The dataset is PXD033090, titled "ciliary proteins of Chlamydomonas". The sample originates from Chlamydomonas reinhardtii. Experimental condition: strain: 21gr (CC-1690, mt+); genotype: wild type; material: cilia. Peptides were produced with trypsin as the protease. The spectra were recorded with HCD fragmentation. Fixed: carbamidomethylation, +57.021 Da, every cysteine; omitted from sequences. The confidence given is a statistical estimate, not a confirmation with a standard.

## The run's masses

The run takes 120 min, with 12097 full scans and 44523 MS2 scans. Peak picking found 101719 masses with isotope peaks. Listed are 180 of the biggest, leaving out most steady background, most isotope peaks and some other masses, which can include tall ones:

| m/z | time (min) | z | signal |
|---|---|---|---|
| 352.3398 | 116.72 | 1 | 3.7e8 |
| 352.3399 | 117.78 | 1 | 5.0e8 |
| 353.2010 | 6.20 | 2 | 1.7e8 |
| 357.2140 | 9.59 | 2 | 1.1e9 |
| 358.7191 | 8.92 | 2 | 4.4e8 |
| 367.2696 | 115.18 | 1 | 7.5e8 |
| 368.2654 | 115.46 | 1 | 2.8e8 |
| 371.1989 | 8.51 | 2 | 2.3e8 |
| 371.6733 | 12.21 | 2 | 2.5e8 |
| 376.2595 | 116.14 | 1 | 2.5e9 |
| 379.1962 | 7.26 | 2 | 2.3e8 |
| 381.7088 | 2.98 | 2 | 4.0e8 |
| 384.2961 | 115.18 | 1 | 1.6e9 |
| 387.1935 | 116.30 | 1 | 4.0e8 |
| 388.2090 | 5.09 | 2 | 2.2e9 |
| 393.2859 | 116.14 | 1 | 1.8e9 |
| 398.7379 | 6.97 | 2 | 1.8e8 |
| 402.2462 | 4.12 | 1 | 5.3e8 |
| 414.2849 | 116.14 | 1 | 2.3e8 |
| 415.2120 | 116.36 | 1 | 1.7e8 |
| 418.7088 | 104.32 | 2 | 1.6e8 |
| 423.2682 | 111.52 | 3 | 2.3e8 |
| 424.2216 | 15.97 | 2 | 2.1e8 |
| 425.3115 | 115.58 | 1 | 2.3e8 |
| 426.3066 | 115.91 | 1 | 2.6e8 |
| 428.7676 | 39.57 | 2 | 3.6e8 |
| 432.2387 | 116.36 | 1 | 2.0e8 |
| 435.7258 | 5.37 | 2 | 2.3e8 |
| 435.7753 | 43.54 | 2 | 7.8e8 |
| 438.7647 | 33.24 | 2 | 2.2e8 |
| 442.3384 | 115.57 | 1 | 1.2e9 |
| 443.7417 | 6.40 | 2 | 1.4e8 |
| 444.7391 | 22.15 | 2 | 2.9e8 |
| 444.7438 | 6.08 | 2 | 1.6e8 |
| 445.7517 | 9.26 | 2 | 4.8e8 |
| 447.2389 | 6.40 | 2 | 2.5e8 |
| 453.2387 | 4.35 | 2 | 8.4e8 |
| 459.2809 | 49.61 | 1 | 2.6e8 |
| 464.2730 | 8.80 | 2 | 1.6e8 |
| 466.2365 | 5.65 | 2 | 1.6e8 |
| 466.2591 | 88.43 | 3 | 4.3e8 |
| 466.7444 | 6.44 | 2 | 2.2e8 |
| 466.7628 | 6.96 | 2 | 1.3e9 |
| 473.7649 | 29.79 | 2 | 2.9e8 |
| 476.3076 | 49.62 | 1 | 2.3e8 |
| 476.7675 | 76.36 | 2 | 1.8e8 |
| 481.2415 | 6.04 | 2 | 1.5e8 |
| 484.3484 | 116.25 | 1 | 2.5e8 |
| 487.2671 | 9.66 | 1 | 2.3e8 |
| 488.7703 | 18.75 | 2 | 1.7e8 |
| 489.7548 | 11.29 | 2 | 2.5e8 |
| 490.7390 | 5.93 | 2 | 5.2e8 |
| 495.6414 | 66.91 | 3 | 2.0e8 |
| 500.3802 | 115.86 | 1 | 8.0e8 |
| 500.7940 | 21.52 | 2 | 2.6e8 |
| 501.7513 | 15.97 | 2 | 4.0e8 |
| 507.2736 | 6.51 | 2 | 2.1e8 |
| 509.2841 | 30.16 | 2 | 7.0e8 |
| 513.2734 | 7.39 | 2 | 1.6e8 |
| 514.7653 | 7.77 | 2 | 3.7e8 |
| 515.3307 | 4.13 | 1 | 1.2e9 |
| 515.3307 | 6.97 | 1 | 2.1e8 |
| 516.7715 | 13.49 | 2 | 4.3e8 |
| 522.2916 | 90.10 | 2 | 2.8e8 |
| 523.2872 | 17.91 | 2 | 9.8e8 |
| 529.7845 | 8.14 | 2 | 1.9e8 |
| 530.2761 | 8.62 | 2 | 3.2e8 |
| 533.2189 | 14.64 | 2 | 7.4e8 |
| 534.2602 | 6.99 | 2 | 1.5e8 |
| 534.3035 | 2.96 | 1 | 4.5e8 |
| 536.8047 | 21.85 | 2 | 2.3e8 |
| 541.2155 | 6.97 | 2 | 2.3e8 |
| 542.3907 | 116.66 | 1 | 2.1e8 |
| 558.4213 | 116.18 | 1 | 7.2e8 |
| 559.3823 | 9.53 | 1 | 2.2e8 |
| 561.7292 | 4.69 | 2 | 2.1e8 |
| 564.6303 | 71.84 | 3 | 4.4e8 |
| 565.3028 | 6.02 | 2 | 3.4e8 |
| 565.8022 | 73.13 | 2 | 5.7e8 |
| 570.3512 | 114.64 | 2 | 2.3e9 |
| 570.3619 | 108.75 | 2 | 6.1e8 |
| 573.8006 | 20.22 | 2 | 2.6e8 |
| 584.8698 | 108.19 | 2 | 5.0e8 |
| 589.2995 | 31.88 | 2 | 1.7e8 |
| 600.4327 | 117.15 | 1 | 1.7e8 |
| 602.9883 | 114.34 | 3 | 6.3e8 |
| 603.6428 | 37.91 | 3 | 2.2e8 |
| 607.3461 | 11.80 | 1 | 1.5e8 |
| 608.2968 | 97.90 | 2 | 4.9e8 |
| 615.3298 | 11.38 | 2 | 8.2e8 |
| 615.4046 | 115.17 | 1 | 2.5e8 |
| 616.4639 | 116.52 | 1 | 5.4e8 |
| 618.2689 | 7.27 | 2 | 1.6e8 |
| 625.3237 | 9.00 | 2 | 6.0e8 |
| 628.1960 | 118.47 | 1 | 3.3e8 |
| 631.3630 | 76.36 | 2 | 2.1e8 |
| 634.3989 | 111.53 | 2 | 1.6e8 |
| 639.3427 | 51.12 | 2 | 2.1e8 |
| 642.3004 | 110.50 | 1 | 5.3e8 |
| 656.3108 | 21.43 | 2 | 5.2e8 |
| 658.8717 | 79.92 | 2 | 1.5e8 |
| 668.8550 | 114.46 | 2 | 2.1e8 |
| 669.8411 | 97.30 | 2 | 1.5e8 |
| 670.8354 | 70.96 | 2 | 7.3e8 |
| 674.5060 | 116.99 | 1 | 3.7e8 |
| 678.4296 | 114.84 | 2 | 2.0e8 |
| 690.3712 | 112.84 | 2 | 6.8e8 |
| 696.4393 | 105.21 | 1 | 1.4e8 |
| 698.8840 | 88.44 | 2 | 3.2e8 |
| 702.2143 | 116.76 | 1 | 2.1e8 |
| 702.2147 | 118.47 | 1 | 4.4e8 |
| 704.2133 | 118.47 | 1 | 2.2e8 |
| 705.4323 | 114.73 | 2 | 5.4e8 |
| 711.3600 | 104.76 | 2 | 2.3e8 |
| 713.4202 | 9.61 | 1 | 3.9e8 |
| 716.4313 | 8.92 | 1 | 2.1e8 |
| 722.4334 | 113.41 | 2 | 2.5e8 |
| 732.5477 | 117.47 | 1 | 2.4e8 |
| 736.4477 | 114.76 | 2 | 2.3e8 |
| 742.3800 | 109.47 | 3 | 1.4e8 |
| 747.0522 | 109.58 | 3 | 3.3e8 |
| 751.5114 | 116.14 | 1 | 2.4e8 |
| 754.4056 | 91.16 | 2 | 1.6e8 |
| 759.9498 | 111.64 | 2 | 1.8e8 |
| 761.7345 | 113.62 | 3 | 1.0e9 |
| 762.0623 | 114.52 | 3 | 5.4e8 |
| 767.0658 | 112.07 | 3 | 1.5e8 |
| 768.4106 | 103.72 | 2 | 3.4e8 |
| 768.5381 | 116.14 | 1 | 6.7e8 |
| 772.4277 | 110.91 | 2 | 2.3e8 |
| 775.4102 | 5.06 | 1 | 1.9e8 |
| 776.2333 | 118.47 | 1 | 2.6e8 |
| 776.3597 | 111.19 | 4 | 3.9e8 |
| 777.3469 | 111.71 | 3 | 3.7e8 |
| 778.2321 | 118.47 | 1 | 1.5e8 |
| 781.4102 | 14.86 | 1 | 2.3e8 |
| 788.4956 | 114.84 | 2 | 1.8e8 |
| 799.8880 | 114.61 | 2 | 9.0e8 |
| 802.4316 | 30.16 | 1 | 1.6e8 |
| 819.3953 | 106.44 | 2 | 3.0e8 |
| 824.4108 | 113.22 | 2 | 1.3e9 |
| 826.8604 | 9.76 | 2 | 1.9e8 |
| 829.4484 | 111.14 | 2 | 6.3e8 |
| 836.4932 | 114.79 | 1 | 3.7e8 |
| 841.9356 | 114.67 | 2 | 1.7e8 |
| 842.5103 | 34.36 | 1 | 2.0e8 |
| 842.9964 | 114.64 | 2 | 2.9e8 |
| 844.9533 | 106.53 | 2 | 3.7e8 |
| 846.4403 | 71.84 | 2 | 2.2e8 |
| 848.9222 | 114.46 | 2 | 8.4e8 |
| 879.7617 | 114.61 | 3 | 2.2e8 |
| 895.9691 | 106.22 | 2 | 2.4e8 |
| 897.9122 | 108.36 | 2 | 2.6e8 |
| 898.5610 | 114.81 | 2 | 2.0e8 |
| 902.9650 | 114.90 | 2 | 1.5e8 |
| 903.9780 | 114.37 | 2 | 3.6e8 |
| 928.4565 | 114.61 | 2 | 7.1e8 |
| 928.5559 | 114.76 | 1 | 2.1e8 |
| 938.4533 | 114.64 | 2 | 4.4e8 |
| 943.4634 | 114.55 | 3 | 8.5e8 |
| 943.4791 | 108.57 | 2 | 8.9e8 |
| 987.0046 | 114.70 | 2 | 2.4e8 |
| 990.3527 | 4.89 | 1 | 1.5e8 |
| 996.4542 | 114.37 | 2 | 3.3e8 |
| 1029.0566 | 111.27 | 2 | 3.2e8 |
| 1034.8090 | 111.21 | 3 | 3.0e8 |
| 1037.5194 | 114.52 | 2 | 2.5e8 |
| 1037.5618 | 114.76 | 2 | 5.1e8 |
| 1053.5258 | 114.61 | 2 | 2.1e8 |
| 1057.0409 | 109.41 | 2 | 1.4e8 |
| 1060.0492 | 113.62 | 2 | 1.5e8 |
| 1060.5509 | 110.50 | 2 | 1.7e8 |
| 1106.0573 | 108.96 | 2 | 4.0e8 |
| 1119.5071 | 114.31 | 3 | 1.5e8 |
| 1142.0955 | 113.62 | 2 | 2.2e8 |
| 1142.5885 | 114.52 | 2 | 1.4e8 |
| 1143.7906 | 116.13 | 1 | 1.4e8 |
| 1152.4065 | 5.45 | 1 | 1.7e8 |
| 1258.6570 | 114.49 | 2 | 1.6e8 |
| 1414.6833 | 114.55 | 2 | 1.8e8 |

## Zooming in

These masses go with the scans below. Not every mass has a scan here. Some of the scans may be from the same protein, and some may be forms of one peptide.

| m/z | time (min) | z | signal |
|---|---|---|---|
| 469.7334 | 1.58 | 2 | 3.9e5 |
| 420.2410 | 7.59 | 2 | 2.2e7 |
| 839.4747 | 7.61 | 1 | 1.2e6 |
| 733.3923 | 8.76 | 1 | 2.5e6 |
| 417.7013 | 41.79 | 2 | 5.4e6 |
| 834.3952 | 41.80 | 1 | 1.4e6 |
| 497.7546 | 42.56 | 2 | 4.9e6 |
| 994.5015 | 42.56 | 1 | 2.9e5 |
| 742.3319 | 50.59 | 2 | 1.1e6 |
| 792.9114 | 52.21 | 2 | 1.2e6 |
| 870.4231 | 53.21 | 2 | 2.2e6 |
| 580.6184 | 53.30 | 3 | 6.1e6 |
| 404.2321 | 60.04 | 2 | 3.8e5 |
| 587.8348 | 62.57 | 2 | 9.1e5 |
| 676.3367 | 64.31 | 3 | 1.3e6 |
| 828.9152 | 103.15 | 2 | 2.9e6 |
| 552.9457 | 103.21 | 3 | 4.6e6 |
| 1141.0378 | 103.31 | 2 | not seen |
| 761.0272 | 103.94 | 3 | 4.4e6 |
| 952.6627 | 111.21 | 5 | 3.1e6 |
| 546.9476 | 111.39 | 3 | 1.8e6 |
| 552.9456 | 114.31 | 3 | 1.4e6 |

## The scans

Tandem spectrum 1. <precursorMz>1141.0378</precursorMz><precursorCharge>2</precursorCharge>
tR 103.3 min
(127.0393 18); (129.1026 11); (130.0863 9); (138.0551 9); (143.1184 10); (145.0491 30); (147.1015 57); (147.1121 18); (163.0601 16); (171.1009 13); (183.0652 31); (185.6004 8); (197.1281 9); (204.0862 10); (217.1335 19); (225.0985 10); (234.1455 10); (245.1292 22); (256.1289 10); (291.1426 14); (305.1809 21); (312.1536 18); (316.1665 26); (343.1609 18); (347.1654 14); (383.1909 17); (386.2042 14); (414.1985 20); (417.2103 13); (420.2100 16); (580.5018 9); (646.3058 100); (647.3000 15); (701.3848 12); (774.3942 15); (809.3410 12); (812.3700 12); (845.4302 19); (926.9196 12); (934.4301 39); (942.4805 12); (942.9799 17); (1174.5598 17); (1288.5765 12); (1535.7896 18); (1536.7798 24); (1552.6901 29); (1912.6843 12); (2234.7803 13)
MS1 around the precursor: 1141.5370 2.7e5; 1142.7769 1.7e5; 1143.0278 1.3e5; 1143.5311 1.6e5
Labelled peaks: y1 +K (147.11), y2 +S (234.15), y3 +A (305.18), y4 +D (420.21), y6 +PE (646.31), y7 +K (774.39), y8 +A (845.43), y11 +DDV (1174.56), y12 +N (1288.58), y14 +TY (1552.69), y15²⁺ +A (812.37), y17²⁺ +PF (934.43), b4 (343.16), b5 +A (414.20), y1-H2O (129.10), y1-NH3 (130.09), a5 (386.20), internal APF (316.17), internal PFAT (417.21)
Match: DGLGAPFATYNDDVAKPEDASK (secure, 99%)
From: Uncharacterized protein (CHLRE_08g367550v5, A0A2K3DGZ5)

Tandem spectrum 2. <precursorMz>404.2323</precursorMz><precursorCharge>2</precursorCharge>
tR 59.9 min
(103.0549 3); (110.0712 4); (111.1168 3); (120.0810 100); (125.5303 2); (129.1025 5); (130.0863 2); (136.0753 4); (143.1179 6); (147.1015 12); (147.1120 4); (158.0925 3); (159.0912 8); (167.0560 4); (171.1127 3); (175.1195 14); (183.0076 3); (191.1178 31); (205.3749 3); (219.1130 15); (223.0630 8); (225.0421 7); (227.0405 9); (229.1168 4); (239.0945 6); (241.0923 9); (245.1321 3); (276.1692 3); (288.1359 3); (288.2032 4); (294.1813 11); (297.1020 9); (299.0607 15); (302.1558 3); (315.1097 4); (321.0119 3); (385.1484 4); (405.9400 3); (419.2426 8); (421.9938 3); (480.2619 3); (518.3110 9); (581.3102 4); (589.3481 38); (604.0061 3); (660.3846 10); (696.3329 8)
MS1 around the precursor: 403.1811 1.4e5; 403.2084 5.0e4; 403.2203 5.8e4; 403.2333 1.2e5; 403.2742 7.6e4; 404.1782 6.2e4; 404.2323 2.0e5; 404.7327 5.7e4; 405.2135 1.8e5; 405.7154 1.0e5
Labelled peaks: y1 +R (175.12), y2 +L (288.20), y3 +M (419.24), y4 +V (518.31), y5 +A (589.35), y6 +A (660.38), b2 +FA (219.11), y1-NH3 (158.09), a2 (191.12), internal AV-CO (143.12), internal AV (171.11), internal ML (245.13), imm(F) (120.08)
Match: FAAVMLR (probable, 95%)
From: Formate--tetrahydrofolate ligase (CHLRE_13g566000v5, A0A2K3CZE0)

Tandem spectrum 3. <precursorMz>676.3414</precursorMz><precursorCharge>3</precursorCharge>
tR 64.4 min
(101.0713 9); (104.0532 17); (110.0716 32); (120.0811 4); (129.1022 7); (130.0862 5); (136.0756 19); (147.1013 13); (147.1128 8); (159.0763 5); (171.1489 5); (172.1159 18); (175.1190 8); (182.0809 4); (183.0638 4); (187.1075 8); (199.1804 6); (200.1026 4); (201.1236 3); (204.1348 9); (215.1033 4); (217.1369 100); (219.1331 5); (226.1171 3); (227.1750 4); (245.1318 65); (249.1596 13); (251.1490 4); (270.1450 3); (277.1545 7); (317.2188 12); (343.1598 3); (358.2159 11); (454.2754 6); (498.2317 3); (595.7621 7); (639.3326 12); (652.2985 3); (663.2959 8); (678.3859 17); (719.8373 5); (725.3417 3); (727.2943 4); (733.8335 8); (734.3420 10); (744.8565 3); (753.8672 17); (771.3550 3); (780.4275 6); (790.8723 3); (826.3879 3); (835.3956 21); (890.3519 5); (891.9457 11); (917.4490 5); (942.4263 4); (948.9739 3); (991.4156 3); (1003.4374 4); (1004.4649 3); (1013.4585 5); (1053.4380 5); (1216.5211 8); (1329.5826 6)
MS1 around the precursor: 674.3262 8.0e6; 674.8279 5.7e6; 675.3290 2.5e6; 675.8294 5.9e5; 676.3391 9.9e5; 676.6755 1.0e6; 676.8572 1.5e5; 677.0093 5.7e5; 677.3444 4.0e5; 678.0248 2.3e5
Labelled peaks: y1 +K (147.11), y2 +G (204.13), y3 +I (317.22), y4 +H (454.28), y7 +TPQ (780.43), y11²⁺ (639.33), y14²⁺ +GGD (753.87), y15²⁺ +Y (835.40), y16²⁺ +I (891.95), b2 +ML (245.13), b3 +I (358.22), y1-H2O (129.10), y1-NH3 (130.09), y2-NH3 (187.11), y14-H2O²⁺ (744.86), y15-H2O²⁺ (826.39), a2 (217.14), internal LI-CO (199.18), internal PQ (226.12), internal LI (227.18), internal IY-CO (249.16), internal HI (251.15), internal IY (277.15), internal DERP (498.23), imm(Q) (101.07), imm(M) (104.05), imm(H) (110.07), imm(Y) (136.08)
Match: MLIYGGDERPDTPQHIGK (secure, 99%)
From: Uncharacterized protein (CHLRE_08g367550v5, A0A2K3DGZ5)

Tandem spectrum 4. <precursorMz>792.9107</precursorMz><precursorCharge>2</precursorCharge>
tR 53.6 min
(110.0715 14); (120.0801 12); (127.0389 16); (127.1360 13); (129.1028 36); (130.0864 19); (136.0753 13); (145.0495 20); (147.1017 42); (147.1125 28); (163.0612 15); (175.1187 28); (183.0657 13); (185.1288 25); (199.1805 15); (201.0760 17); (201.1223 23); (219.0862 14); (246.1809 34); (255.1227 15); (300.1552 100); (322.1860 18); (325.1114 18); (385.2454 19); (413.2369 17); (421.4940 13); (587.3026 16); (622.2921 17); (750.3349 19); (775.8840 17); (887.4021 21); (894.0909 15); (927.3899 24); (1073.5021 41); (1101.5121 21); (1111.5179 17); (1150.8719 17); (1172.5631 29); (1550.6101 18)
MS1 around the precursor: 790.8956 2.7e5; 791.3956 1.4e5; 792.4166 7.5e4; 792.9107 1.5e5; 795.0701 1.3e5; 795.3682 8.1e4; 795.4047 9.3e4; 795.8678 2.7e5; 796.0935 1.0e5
Labelled peaks: y1 +K (147.11), y2 +V (246.18), y5 +CTD (622.29), y6 +Q (750.33), y7 +H (887.40), y9 +SV (1073.50), y10 +V (1172.56), b2 +LA (185.13), b3 +D (300.16), b4 +I (413.24), y1-H2O (129.10), y1-NH3 (130.09), a4 (385.25), imm(H) (110.07)
Match: LADIVSVHQCTDVK (secure, 99%)
From: Uncharacterized protein (CHLRE_06g269950v5, A8HW56)

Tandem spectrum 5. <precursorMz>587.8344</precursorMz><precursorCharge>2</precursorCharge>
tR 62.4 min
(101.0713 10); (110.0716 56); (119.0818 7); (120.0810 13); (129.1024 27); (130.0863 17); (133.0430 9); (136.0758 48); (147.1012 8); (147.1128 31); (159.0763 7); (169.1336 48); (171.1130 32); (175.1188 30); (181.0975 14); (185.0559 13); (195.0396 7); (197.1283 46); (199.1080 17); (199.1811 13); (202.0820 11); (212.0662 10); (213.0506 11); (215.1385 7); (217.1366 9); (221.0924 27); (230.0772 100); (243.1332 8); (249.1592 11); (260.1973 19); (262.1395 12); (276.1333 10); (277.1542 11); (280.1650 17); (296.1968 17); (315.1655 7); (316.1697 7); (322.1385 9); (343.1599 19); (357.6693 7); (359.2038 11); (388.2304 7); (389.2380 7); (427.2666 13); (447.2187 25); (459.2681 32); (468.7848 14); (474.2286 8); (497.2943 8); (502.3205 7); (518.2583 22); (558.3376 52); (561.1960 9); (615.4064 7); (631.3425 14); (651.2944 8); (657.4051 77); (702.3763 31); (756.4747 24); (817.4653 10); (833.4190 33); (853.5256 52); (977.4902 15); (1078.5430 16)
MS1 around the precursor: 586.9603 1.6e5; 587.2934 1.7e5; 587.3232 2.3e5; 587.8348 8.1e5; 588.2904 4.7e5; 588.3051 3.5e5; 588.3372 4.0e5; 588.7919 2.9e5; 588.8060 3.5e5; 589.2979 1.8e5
Labelled peaks: y1 +R (175.12), y3 +VN (388.23), y4 +A (459.27), y5 +V (558.34), y6 +V (657.41), y7 +V (756.47), y8 +P (853.53), y8²⁺ (427.27), b2 +YG (221.09), b3 +T (322.14), b5 +PV (518.26), y9-H2O²⁺ (468.78), y10-H2O²⁺ (497.29), internal PVV (296.20), imm(Y) (136.08)
Match: YGTPVVVAVNR (secure, 99%)
From: Formate--tetrahydrofolate ligase (CHLRE_13g566000v5, A0A2K3CZE0)
Likely also present: DNIMALAGQDK, 2+, precursor 588.29. Ions: y1 (147.11), b2 (230.08), y2 (262.14), b3 (343.16), y4 (447.22), y6 (631.34), y7 (702.38), y8 (833.42)

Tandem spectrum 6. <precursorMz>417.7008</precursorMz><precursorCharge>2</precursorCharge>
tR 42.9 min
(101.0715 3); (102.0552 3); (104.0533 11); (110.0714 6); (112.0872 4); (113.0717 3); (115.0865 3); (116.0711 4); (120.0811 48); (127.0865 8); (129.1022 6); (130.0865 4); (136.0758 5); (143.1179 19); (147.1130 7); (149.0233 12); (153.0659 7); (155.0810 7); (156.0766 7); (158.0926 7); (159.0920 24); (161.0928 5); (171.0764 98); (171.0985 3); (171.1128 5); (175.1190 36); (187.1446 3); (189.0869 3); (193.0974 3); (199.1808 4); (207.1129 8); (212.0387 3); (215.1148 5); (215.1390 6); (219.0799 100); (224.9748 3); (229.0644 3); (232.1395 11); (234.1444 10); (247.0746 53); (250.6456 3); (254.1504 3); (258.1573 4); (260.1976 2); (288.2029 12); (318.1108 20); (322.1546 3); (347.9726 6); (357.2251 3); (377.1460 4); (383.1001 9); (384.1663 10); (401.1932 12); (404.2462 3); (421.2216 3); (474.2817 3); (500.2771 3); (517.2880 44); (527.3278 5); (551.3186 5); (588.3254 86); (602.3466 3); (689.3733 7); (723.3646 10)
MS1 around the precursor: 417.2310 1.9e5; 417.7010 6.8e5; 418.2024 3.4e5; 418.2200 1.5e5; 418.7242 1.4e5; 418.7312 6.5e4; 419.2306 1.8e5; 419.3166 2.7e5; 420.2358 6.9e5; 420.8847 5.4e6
Labelled peaks: y1 +R (175.12), y2 +G (232.14), y4 +VW (517.29), y5 +A (588.33), b2 +DM (247.07), b3 +A (318.11), y1-NH3 (158.09), y2-NH3 (215.11), y3-NH3 (401.19), b2-H2O (229.06), a2 (219.08), internal AV-CO (143.12), internal AV (171.11), imm(M) (104.05), imm(R-NH3) (112.09), imm(W) (159.09)
Match: DMAVWGR (probable, 85%) / anything else (outside chance, 15%)
From: Flagellar radial spoke protein 2 (RSP2, Q6UBQ3)

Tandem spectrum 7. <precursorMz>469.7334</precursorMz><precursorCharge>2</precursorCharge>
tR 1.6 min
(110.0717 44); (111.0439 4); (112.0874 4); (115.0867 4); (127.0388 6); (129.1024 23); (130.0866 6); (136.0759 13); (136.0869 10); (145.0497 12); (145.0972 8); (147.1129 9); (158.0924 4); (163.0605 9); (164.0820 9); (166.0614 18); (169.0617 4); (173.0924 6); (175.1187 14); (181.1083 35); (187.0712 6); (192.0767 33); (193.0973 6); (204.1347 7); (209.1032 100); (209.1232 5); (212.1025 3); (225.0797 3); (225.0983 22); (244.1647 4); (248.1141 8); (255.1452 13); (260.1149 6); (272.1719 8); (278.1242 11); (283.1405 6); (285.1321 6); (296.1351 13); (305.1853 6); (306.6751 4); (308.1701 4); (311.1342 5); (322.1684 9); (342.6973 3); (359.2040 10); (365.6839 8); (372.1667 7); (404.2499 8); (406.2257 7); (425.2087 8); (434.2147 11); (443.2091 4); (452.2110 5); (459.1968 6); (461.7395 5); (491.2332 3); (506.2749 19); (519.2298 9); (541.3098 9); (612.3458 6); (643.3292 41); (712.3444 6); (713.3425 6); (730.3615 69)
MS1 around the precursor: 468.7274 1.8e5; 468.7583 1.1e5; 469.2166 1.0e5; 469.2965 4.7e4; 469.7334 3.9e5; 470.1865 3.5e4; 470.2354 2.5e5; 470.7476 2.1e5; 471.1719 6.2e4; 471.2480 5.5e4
Labelled peaks: y1 +R (175.12), y2 +P (272.17), y3 +S (359.20), y4 +F (506.27), y5 +H (643.33), y5²⁺ (322.17), y6 +S (730.36), y6²⁺ (365.68), y7²⁺ +H (434.21), b2 +AH (209.10), b3 +S (296.14), y1-NH3 (158.09), y2-NH3 (255.15), y6-H2O (712.34), y6-NH3 (713.34), y7-H2O²⁺ (425.21), b3-H2O (278.12), a2 (181.11), internal HS (225.10), internal HF (285.13), internal SHF (372.17), internal SHFS (459.20), imm(H) (110.07), imm(R-NH3) (112.09)
Match: AHSHFSPR (secure, 99%)
From: Flagellar radial spoke protein 2 (RSP2, Q6UBQ3)

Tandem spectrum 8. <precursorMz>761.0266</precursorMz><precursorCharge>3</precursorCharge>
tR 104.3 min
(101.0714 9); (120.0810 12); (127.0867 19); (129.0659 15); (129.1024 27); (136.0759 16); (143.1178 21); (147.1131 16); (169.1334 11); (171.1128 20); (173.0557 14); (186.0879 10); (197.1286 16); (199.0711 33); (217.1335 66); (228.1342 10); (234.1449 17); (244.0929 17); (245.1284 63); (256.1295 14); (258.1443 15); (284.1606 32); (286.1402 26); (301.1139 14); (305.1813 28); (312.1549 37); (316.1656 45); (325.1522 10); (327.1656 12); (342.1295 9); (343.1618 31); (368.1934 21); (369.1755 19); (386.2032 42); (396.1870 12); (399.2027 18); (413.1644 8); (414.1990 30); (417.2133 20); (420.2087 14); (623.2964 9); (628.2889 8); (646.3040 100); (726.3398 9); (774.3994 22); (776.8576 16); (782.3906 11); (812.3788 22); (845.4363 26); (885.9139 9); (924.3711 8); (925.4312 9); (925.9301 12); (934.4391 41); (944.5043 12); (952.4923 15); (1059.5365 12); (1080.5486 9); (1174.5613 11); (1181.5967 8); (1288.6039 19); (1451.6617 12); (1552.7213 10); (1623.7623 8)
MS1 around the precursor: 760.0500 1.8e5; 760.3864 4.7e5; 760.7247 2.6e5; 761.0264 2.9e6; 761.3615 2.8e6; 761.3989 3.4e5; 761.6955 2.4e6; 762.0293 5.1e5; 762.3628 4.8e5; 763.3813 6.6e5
Same neutral mass as scan 1, at another charge. Recurring here: scan 1's y6, y7, y8, y11, y12, y14, y15²⁺ and y17²⁺.
Labelled peaks: y1 +K (147.11), y2 +S (234.14), y3 +A (305.18), y4 +D (420.21), y6 +PE (646.30), y7 +K (774.40), y8 +A (845.44), y9 +V (944.50), y10 +D (1059.54), y11 +D (1174.56), y12 +N (1288.60), y13 +Y (1451.66), y13²⁺ (726.34), y14 +T (1552.72), y14²⁺ (776.86), y15 +A (1623.76), y15²⁺ (812.38), y16²⁺ +F (885.91), y17²⁺ +P (934.44), b2 +DG (173.06), b3 +L (286.14), b4 +G (343.16), b5 +A (414.20), y1-H2O (129.10), y6-H2O (628.29), y17-H2O²⁺ (925.43), y17-NH3²⁺ (925.93), b4-H2O (325.15), b5-H2O (396.19), a3 (258.14), a5 (386.20), internal GA-CO (101.07), internal GA (129.07), internal GL-CO (143.12), internal GL (171.11), internal PF-CO (217.13), internal GLG (228.13), internal PF (245.13), internal APF (316.17), internal PED (342.13), internal PEDA (413.16), internal PFAT (417.21), imm(F) (120.08), imm(Y) (136.08)
Match: DGLGAPFATYNDDVAKPEDASK (secure, 99%)
From: Uncharacterized protein (CHLRE_08g367550v5, A0A2K3DGZ5)

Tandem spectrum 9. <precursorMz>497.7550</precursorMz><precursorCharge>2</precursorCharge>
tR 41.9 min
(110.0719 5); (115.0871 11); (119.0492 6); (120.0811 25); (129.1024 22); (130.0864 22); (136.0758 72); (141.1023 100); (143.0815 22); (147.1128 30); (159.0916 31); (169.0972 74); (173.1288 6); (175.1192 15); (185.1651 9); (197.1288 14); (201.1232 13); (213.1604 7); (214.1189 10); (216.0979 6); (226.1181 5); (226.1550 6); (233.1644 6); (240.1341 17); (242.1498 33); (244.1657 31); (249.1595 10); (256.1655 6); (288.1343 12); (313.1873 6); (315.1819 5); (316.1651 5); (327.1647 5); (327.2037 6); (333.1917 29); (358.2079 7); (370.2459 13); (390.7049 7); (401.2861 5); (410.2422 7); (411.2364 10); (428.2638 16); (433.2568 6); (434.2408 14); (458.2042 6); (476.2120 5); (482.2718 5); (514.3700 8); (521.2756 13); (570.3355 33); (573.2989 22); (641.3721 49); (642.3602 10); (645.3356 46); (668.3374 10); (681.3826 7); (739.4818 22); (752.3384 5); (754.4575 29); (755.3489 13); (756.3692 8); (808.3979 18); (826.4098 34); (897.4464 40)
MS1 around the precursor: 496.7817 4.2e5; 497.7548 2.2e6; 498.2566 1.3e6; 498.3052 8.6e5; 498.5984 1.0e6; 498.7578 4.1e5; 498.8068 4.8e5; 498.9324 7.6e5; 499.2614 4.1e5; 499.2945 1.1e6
Labelled peaks: y1 +K (147.11), y2 +W (333.19), y3 +T (434.24), y4 +S (521.28), y5 +F (668.34), y7 +AS (826.41), y8 +A (897.45), b2 +PA (169.10), b3 +A (240.13), b4 +S (327.16), y1-H2O (129.10), y1-NH3 (130.09), y2-H2O (315.18), y2-NH3 (316.17), y7-H2O (808.40), a2 (141.10), internal AA-CO (115.09), internal AA (143.08), internal TW (288.13), imm(F) (120.08), imm(W) (159.09)
Match: PAASFSTWK (secure, 99%)
From: Flagellar radial spoke protein 2 (RSP2, Q6UBQ3)

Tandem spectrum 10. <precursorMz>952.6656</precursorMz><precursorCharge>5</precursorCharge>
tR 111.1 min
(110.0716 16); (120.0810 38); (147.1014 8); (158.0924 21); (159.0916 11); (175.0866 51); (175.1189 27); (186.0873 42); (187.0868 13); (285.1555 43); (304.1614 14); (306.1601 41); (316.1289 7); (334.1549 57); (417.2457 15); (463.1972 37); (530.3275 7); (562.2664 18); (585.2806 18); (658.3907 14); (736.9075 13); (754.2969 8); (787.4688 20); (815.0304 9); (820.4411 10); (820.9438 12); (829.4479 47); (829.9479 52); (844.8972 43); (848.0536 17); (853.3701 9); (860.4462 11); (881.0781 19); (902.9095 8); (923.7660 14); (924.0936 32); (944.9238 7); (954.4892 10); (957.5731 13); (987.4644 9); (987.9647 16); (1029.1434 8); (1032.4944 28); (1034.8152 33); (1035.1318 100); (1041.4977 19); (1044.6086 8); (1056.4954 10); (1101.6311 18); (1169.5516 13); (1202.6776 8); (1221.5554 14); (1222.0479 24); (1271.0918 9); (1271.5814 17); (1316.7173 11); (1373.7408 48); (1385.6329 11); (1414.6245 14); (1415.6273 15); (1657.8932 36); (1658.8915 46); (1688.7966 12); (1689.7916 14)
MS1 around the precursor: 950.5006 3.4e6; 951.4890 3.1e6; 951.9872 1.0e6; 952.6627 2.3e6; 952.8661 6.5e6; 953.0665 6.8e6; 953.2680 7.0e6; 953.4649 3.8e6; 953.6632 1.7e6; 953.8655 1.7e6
Labelled peaks: none
Match: unknown

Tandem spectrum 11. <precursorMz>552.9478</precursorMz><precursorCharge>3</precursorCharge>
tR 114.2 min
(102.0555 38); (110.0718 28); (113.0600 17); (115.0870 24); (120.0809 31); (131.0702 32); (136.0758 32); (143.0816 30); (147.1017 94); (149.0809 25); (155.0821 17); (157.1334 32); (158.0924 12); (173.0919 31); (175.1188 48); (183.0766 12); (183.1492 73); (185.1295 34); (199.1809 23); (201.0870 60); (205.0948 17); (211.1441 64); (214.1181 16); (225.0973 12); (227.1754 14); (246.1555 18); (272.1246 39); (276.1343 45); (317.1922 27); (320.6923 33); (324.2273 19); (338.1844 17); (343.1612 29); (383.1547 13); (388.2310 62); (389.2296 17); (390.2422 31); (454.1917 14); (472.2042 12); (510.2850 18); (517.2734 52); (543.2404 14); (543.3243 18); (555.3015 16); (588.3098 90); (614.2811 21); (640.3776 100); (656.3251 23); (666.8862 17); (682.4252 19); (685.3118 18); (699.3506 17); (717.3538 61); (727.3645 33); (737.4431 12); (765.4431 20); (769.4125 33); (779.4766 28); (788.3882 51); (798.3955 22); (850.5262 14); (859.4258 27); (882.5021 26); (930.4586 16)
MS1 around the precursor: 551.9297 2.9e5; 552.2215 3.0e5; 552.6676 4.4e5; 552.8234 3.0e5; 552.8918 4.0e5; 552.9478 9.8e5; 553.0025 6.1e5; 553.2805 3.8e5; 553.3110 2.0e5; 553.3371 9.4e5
Labelled peaks: y1 +R (175.12), y2 +A (246.16), y3 +A (317.19), y4 +A (388.23), y5 +E (517.27), y6 +A (588.31), y7 +E (717.35), y8 +A (788.39), y9 +A (859.43), y10 +A (930.46), b2 +LA (185.13), b7 (656.33), b8 +A (727.36), b9 +A (798.40), y1-NH3 (158.09), y7-H2O (699.35), a2 (157.13), internal AAA (214.12), internal AAE (272.12), internal AAEA (343.16), imm(E) (102.06)
Match: LAAEAEAAAAAEAEAAAR (secure, 99%)
From: Flagellar radial spoke protein 2 (RSP2, Q6UBQ3)

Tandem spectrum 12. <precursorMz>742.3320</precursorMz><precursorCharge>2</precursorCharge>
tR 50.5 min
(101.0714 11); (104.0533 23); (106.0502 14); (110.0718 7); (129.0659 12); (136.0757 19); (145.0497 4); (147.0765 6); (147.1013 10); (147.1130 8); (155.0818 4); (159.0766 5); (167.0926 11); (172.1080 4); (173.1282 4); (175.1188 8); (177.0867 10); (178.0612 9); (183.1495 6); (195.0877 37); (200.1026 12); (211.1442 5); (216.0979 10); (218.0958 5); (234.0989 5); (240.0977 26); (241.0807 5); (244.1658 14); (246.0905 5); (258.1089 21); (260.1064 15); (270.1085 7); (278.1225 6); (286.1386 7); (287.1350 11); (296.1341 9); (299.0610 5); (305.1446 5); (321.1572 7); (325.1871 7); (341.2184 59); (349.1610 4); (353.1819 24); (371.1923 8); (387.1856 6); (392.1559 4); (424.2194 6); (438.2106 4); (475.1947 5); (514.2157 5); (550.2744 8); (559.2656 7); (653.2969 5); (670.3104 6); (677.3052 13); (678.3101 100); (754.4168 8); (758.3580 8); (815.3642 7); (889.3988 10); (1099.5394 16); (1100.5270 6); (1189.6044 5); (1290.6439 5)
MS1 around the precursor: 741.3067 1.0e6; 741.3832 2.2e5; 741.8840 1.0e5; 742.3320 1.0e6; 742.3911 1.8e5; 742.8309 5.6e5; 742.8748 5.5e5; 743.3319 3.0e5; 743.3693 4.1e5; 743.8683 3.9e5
Labelled peaks: y1 +S (106.05), y2 +A (177.09), y3 +Q (305.14), b2 +EQ (258.11), b3 +L (371.19), b6 +ANN (670.31), y2-H2O (159.08), y3-H2O (287.14), b2-H2O (240.10), b2-NH3 (241.08), b3-H2O (353.18), b4-H2O (424.22), b6-NH3 (653.30), b7-H2O (815.36), internal NNY (392.16), internal TNMQ (475.19), imm(Q) (101.07), imm(M) (104.05), imm(Y) (136.08)
Match: EQLANNYTNMQAS (secure, 99%)
From: Uncharacterized protein (CHLRE_08g367550v5, A0A2K3DGZ5)

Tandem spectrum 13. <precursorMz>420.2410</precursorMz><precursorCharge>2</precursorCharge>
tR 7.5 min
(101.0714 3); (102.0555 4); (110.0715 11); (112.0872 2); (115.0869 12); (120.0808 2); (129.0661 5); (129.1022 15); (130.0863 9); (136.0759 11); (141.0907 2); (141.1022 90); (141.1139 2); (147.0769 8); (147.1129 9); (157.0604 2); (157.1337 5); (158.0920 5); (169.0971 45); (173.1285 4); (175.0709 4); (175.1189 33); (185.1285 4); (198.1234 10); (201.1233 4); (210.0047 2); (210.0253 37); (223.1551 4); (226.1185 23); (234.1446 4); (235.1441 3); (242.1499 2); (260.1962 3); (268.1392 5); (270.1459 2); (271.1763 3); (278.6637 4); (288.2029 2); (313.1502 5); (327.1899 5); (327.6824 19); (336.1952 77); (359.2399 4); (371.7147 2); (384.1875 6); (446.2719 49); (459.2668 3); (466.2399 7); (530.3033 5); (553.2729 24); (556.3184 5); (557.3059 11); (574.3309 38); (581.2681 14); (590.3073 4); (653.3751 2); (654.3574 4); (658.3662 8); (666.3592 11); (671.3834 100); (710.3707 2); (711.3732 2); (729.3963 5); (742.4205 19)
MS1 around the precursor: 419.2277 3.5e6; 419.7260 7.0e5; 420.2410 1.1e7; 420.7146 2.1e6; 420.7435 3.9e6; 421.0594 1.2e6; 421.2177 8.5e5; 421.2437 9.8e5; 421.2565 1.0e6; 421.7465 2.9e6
Labelled peaks: y1 +R (175.12), y2 +I (288.20), y3 +A (359.24), y4 +S (446.27), y5 +Q (574.33), y6 +P (671.38), y6²⁺ (336.20), y7 +A (742.42), y7²⁺ (371.71), b2 +PA (169.10), y1-NH3 (158.09), y2-NH3 (271.18), y5-H2O (556.32), y5-NH3 (557.31), y5-H2O²⁺ (278.66), y6-H2O (653.38), y6-NH3 (654.36), y6-H2O²⁺ (327.19), y6-NH3²⁺ (327.68), a2 (141.10), internal AI-CO (157.13), internal AI (185.13), internal PQ-CO (198.12), internal PQ (226.12), internal PQS (313.15), internal APQS (384.19), imm(Q) (101.07), imm(R-NH3) (112.09)
Match: PAPQSAIR (probable, 90%)

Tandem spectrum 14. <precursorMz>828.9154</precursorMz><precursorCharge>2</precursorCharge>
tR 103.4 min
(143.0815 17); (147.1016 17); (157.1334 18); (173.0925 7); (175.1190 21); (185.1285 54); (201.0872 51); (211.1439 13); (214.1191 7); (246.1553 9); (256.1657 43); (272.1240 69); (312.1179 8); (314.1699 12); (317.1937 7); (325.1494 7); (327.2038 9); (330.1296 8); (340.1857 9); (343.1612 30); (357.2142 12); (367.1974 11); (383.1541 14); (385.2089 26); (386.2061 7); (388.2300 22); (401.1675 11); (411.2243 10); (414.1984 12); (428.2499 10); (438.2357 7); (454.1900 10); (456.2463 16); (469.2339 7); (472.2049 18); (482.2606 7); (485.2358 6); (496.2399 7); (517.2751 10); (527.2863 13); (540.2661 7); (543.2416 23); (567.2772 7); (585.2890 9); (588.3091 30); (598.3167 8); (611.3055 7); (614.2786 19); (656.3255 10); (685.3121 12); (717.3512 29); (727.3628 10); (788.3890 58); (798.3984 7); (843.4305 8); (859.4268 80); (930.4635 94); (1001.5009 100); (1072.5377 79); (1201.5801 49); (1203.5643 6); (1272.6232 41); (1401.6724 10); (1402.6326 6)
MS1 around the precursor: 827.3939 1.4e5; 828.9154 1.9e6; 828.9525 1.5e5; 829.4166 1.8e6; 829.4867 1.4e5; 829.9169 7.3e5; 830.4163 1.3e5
Same neutral mass as scan 11, in a different charge state, but 11 min earlier. Recurring here: scan 11's y3, y4, y5, y6, y7, y8, y9 and y10.
Labelled peaks: y1 +R (175.12), y2 +A (246.16), y3 +A (317.19), y4 +A (388.23), y5 +E (517.28), y6 +A (588.31), y7 +E (717.35), y8 +A (788.39), y9 +A (859.43), y10 +A (930.46), y11 +A (1001.50), y12 +A (1072.54), y13 +E (1201.58), y14 +A (1272.62), y15 +E (1401.67), b2 +LA (185.13), b3 +A (256.17), b4 +E (385.21), b5 +A (456.25), b6 +E (585.29), b7 +A (656.33), b8 +A (727.36), b9 +A (798.40), b4-H2O (367.20), b5-H2O (438.24), b6-H2O (567.28), a2 (157.13), a4 (357.21), a5 (428.25), internal AA (143.08), internal AE-CO (173.09), internal AE (201.09), internal AAA (214.12), internal AAE (272.12), internal EAE-H2O (312.12), internal EAE (330.13), internal AAEA (343.16), internal AEAE (401.17)
Match: LAAEAEAAAAAEAEAAAR (secure, 99%)
From: Flagellar radial spoke protein 2 (RSP2, Q6UBQ3)

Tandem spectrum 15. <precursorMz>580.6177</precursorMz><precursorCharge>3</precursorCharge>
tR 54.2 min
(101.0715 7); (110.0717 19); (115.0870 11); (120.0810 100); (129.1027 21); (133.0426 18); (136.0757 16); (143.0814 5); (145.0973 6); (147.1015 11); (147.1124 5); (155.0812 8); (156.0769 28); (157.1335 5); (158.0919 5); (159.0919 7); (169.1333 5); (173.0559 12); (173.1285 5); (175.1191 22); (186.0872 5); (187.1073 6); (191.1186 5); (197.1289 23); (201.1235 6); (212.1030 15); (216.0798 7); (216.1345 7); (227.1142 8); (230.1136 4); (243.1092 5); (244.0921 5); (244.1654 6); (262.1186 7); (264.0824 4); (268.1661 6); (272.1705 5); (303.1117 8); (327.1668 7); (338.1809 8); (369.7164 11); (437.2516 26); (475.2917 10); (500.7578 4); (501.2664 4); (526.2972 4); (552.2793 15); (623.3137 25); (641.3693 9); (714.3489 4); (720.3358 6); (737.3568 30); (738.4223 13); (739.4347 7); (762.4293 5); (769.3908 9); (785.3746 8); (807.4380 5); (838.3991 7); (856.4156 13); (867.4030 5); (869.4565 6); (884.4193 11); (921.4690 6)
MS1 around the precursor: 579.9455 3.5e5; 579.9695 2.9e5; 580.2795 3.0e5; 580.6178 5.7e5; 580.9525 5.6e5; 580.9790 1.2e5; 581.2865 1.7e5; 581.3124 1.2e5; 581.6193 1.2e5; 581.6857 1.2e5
Labelled peaks: y1 +R (175.12), y2 +Y (338.18), y3 +V (437.25), y4 +D (552.28), y5 +A (623.31), y6 +N (737.36), y7 +F (884.42), b2 +DG (173.06), b3 +A (244.09), b5²⁺ +SK (230.11), b8 +PTG (714.35), b9 +A (785.37), b10 +A (856.42), y1-NH3 (158.09), y6-NH3 (720.34), y7-NH3 (867.40), b10-H2O (838.40), internal AA-CO (115.09), internal AA (143.08), internal NA (186.09), internal SK (216.13), internal FN (262.12), internal PTGA (327.17), imm(F) (120.08), imm(Y) (136.08)
Match: DGASKPTGAAFNADVYR (secure, 99%)
From: Uncharacterized protein (CHLRE_08g367550v5, A0A2K3DGZ5)

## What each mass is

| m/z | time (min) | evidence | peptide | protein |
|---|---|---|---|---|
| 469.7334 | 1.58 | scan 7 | AHSHFSPR | RSP2 |
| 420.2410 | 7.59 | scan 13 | PAPQSAIR | - |
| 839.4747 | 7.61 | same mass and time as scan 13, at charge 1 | PAPQSAIR | - |
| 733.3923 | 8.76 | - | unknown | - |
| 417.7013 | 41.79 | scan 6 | DMAVWGR | RSP2 |
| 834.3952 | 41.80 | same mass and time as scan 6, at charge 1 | DMAVWGR | RSP2 |
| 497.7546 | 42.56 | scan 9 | PAASFSTWK | RSP2 |
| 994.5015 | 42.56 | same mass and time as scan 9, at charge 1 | PAASFSTWK | RSP2 |
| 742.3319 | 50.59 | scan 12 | EQLANNYTNMQAS | Uncharacterized protein (A0A2K3DGZ5) |
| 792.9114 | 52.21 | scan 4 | LADIVSVHQCTDVK | Uncharacterized protein (A8HW56) |
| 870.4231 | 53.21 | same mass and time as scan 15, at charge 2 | DGASKPTGAAFNADVYR | Uncharacterized protein (A0A2K3DGZ5) |
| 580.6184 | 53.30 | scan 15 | DGASKPTGAAFNADVYR | Uncharacterized protein (A0A2K3DGZ5) |
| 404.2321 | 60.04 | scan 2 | FAAVMLR | Formate--tetrahydrofolate ligase (A0A2K3CZE0) |
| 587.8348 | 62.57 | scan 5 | YGTPVVVAVNR | Formate--tetrahydrofolate ligase (A0A2K3CZE0) |
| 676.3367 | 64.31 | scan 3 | MLIYGGDERPDTPQHIGK | Uncharacterized protein (A0A2K3DGZ5) |
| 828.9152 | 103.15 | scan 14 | LAAEAEAAAAAEAEAAAR | RSP2 |
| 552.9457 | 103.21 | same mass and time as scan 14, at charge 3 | LAAEAEAAAAAEAEAAAR | RSP2 |
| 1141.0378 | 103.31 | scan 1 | DGLGAPFATYNDDVAKPEDASK | Uncharacterized protein (A0A2K3DGZ5) |
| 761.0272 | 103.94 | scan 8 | DGLGAPFATYNDDVAKPEDASK | Uncharacterized protein (A0A2K3DGZ5) |
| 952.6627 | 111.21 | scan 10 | unknown | - |
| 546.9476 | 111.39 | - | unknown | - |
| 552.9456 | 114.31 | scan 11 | LAAEAEAAAAAEAEAAAR | RSP2 |

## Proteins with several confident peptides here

- Scans 1, 3, 8, 12 and 15: 4 peptides of Uncharacterized protein (CHLRE_08g367550v5, A0A2K3DGZ5). These scans cover residues 27-44, 51-72 and 82-111 of its 127 residues.
- Scans 2 and 5: 2 peptides of Formate--tetrahydrofolate ligase (CHLRE_13g566000v5, A0A2K3CZE0). These scans cover residues 190-196 and 449-459 of its 637 residues.
- Scans 6, 7, 9, 11 and 14: 4 peptides of Flagellar radial spoke protein 2 (RSP2, Q6UBQ3). These scans cover residues 507-515, 517-524, 539-545 and 627-644 of its 738 residues.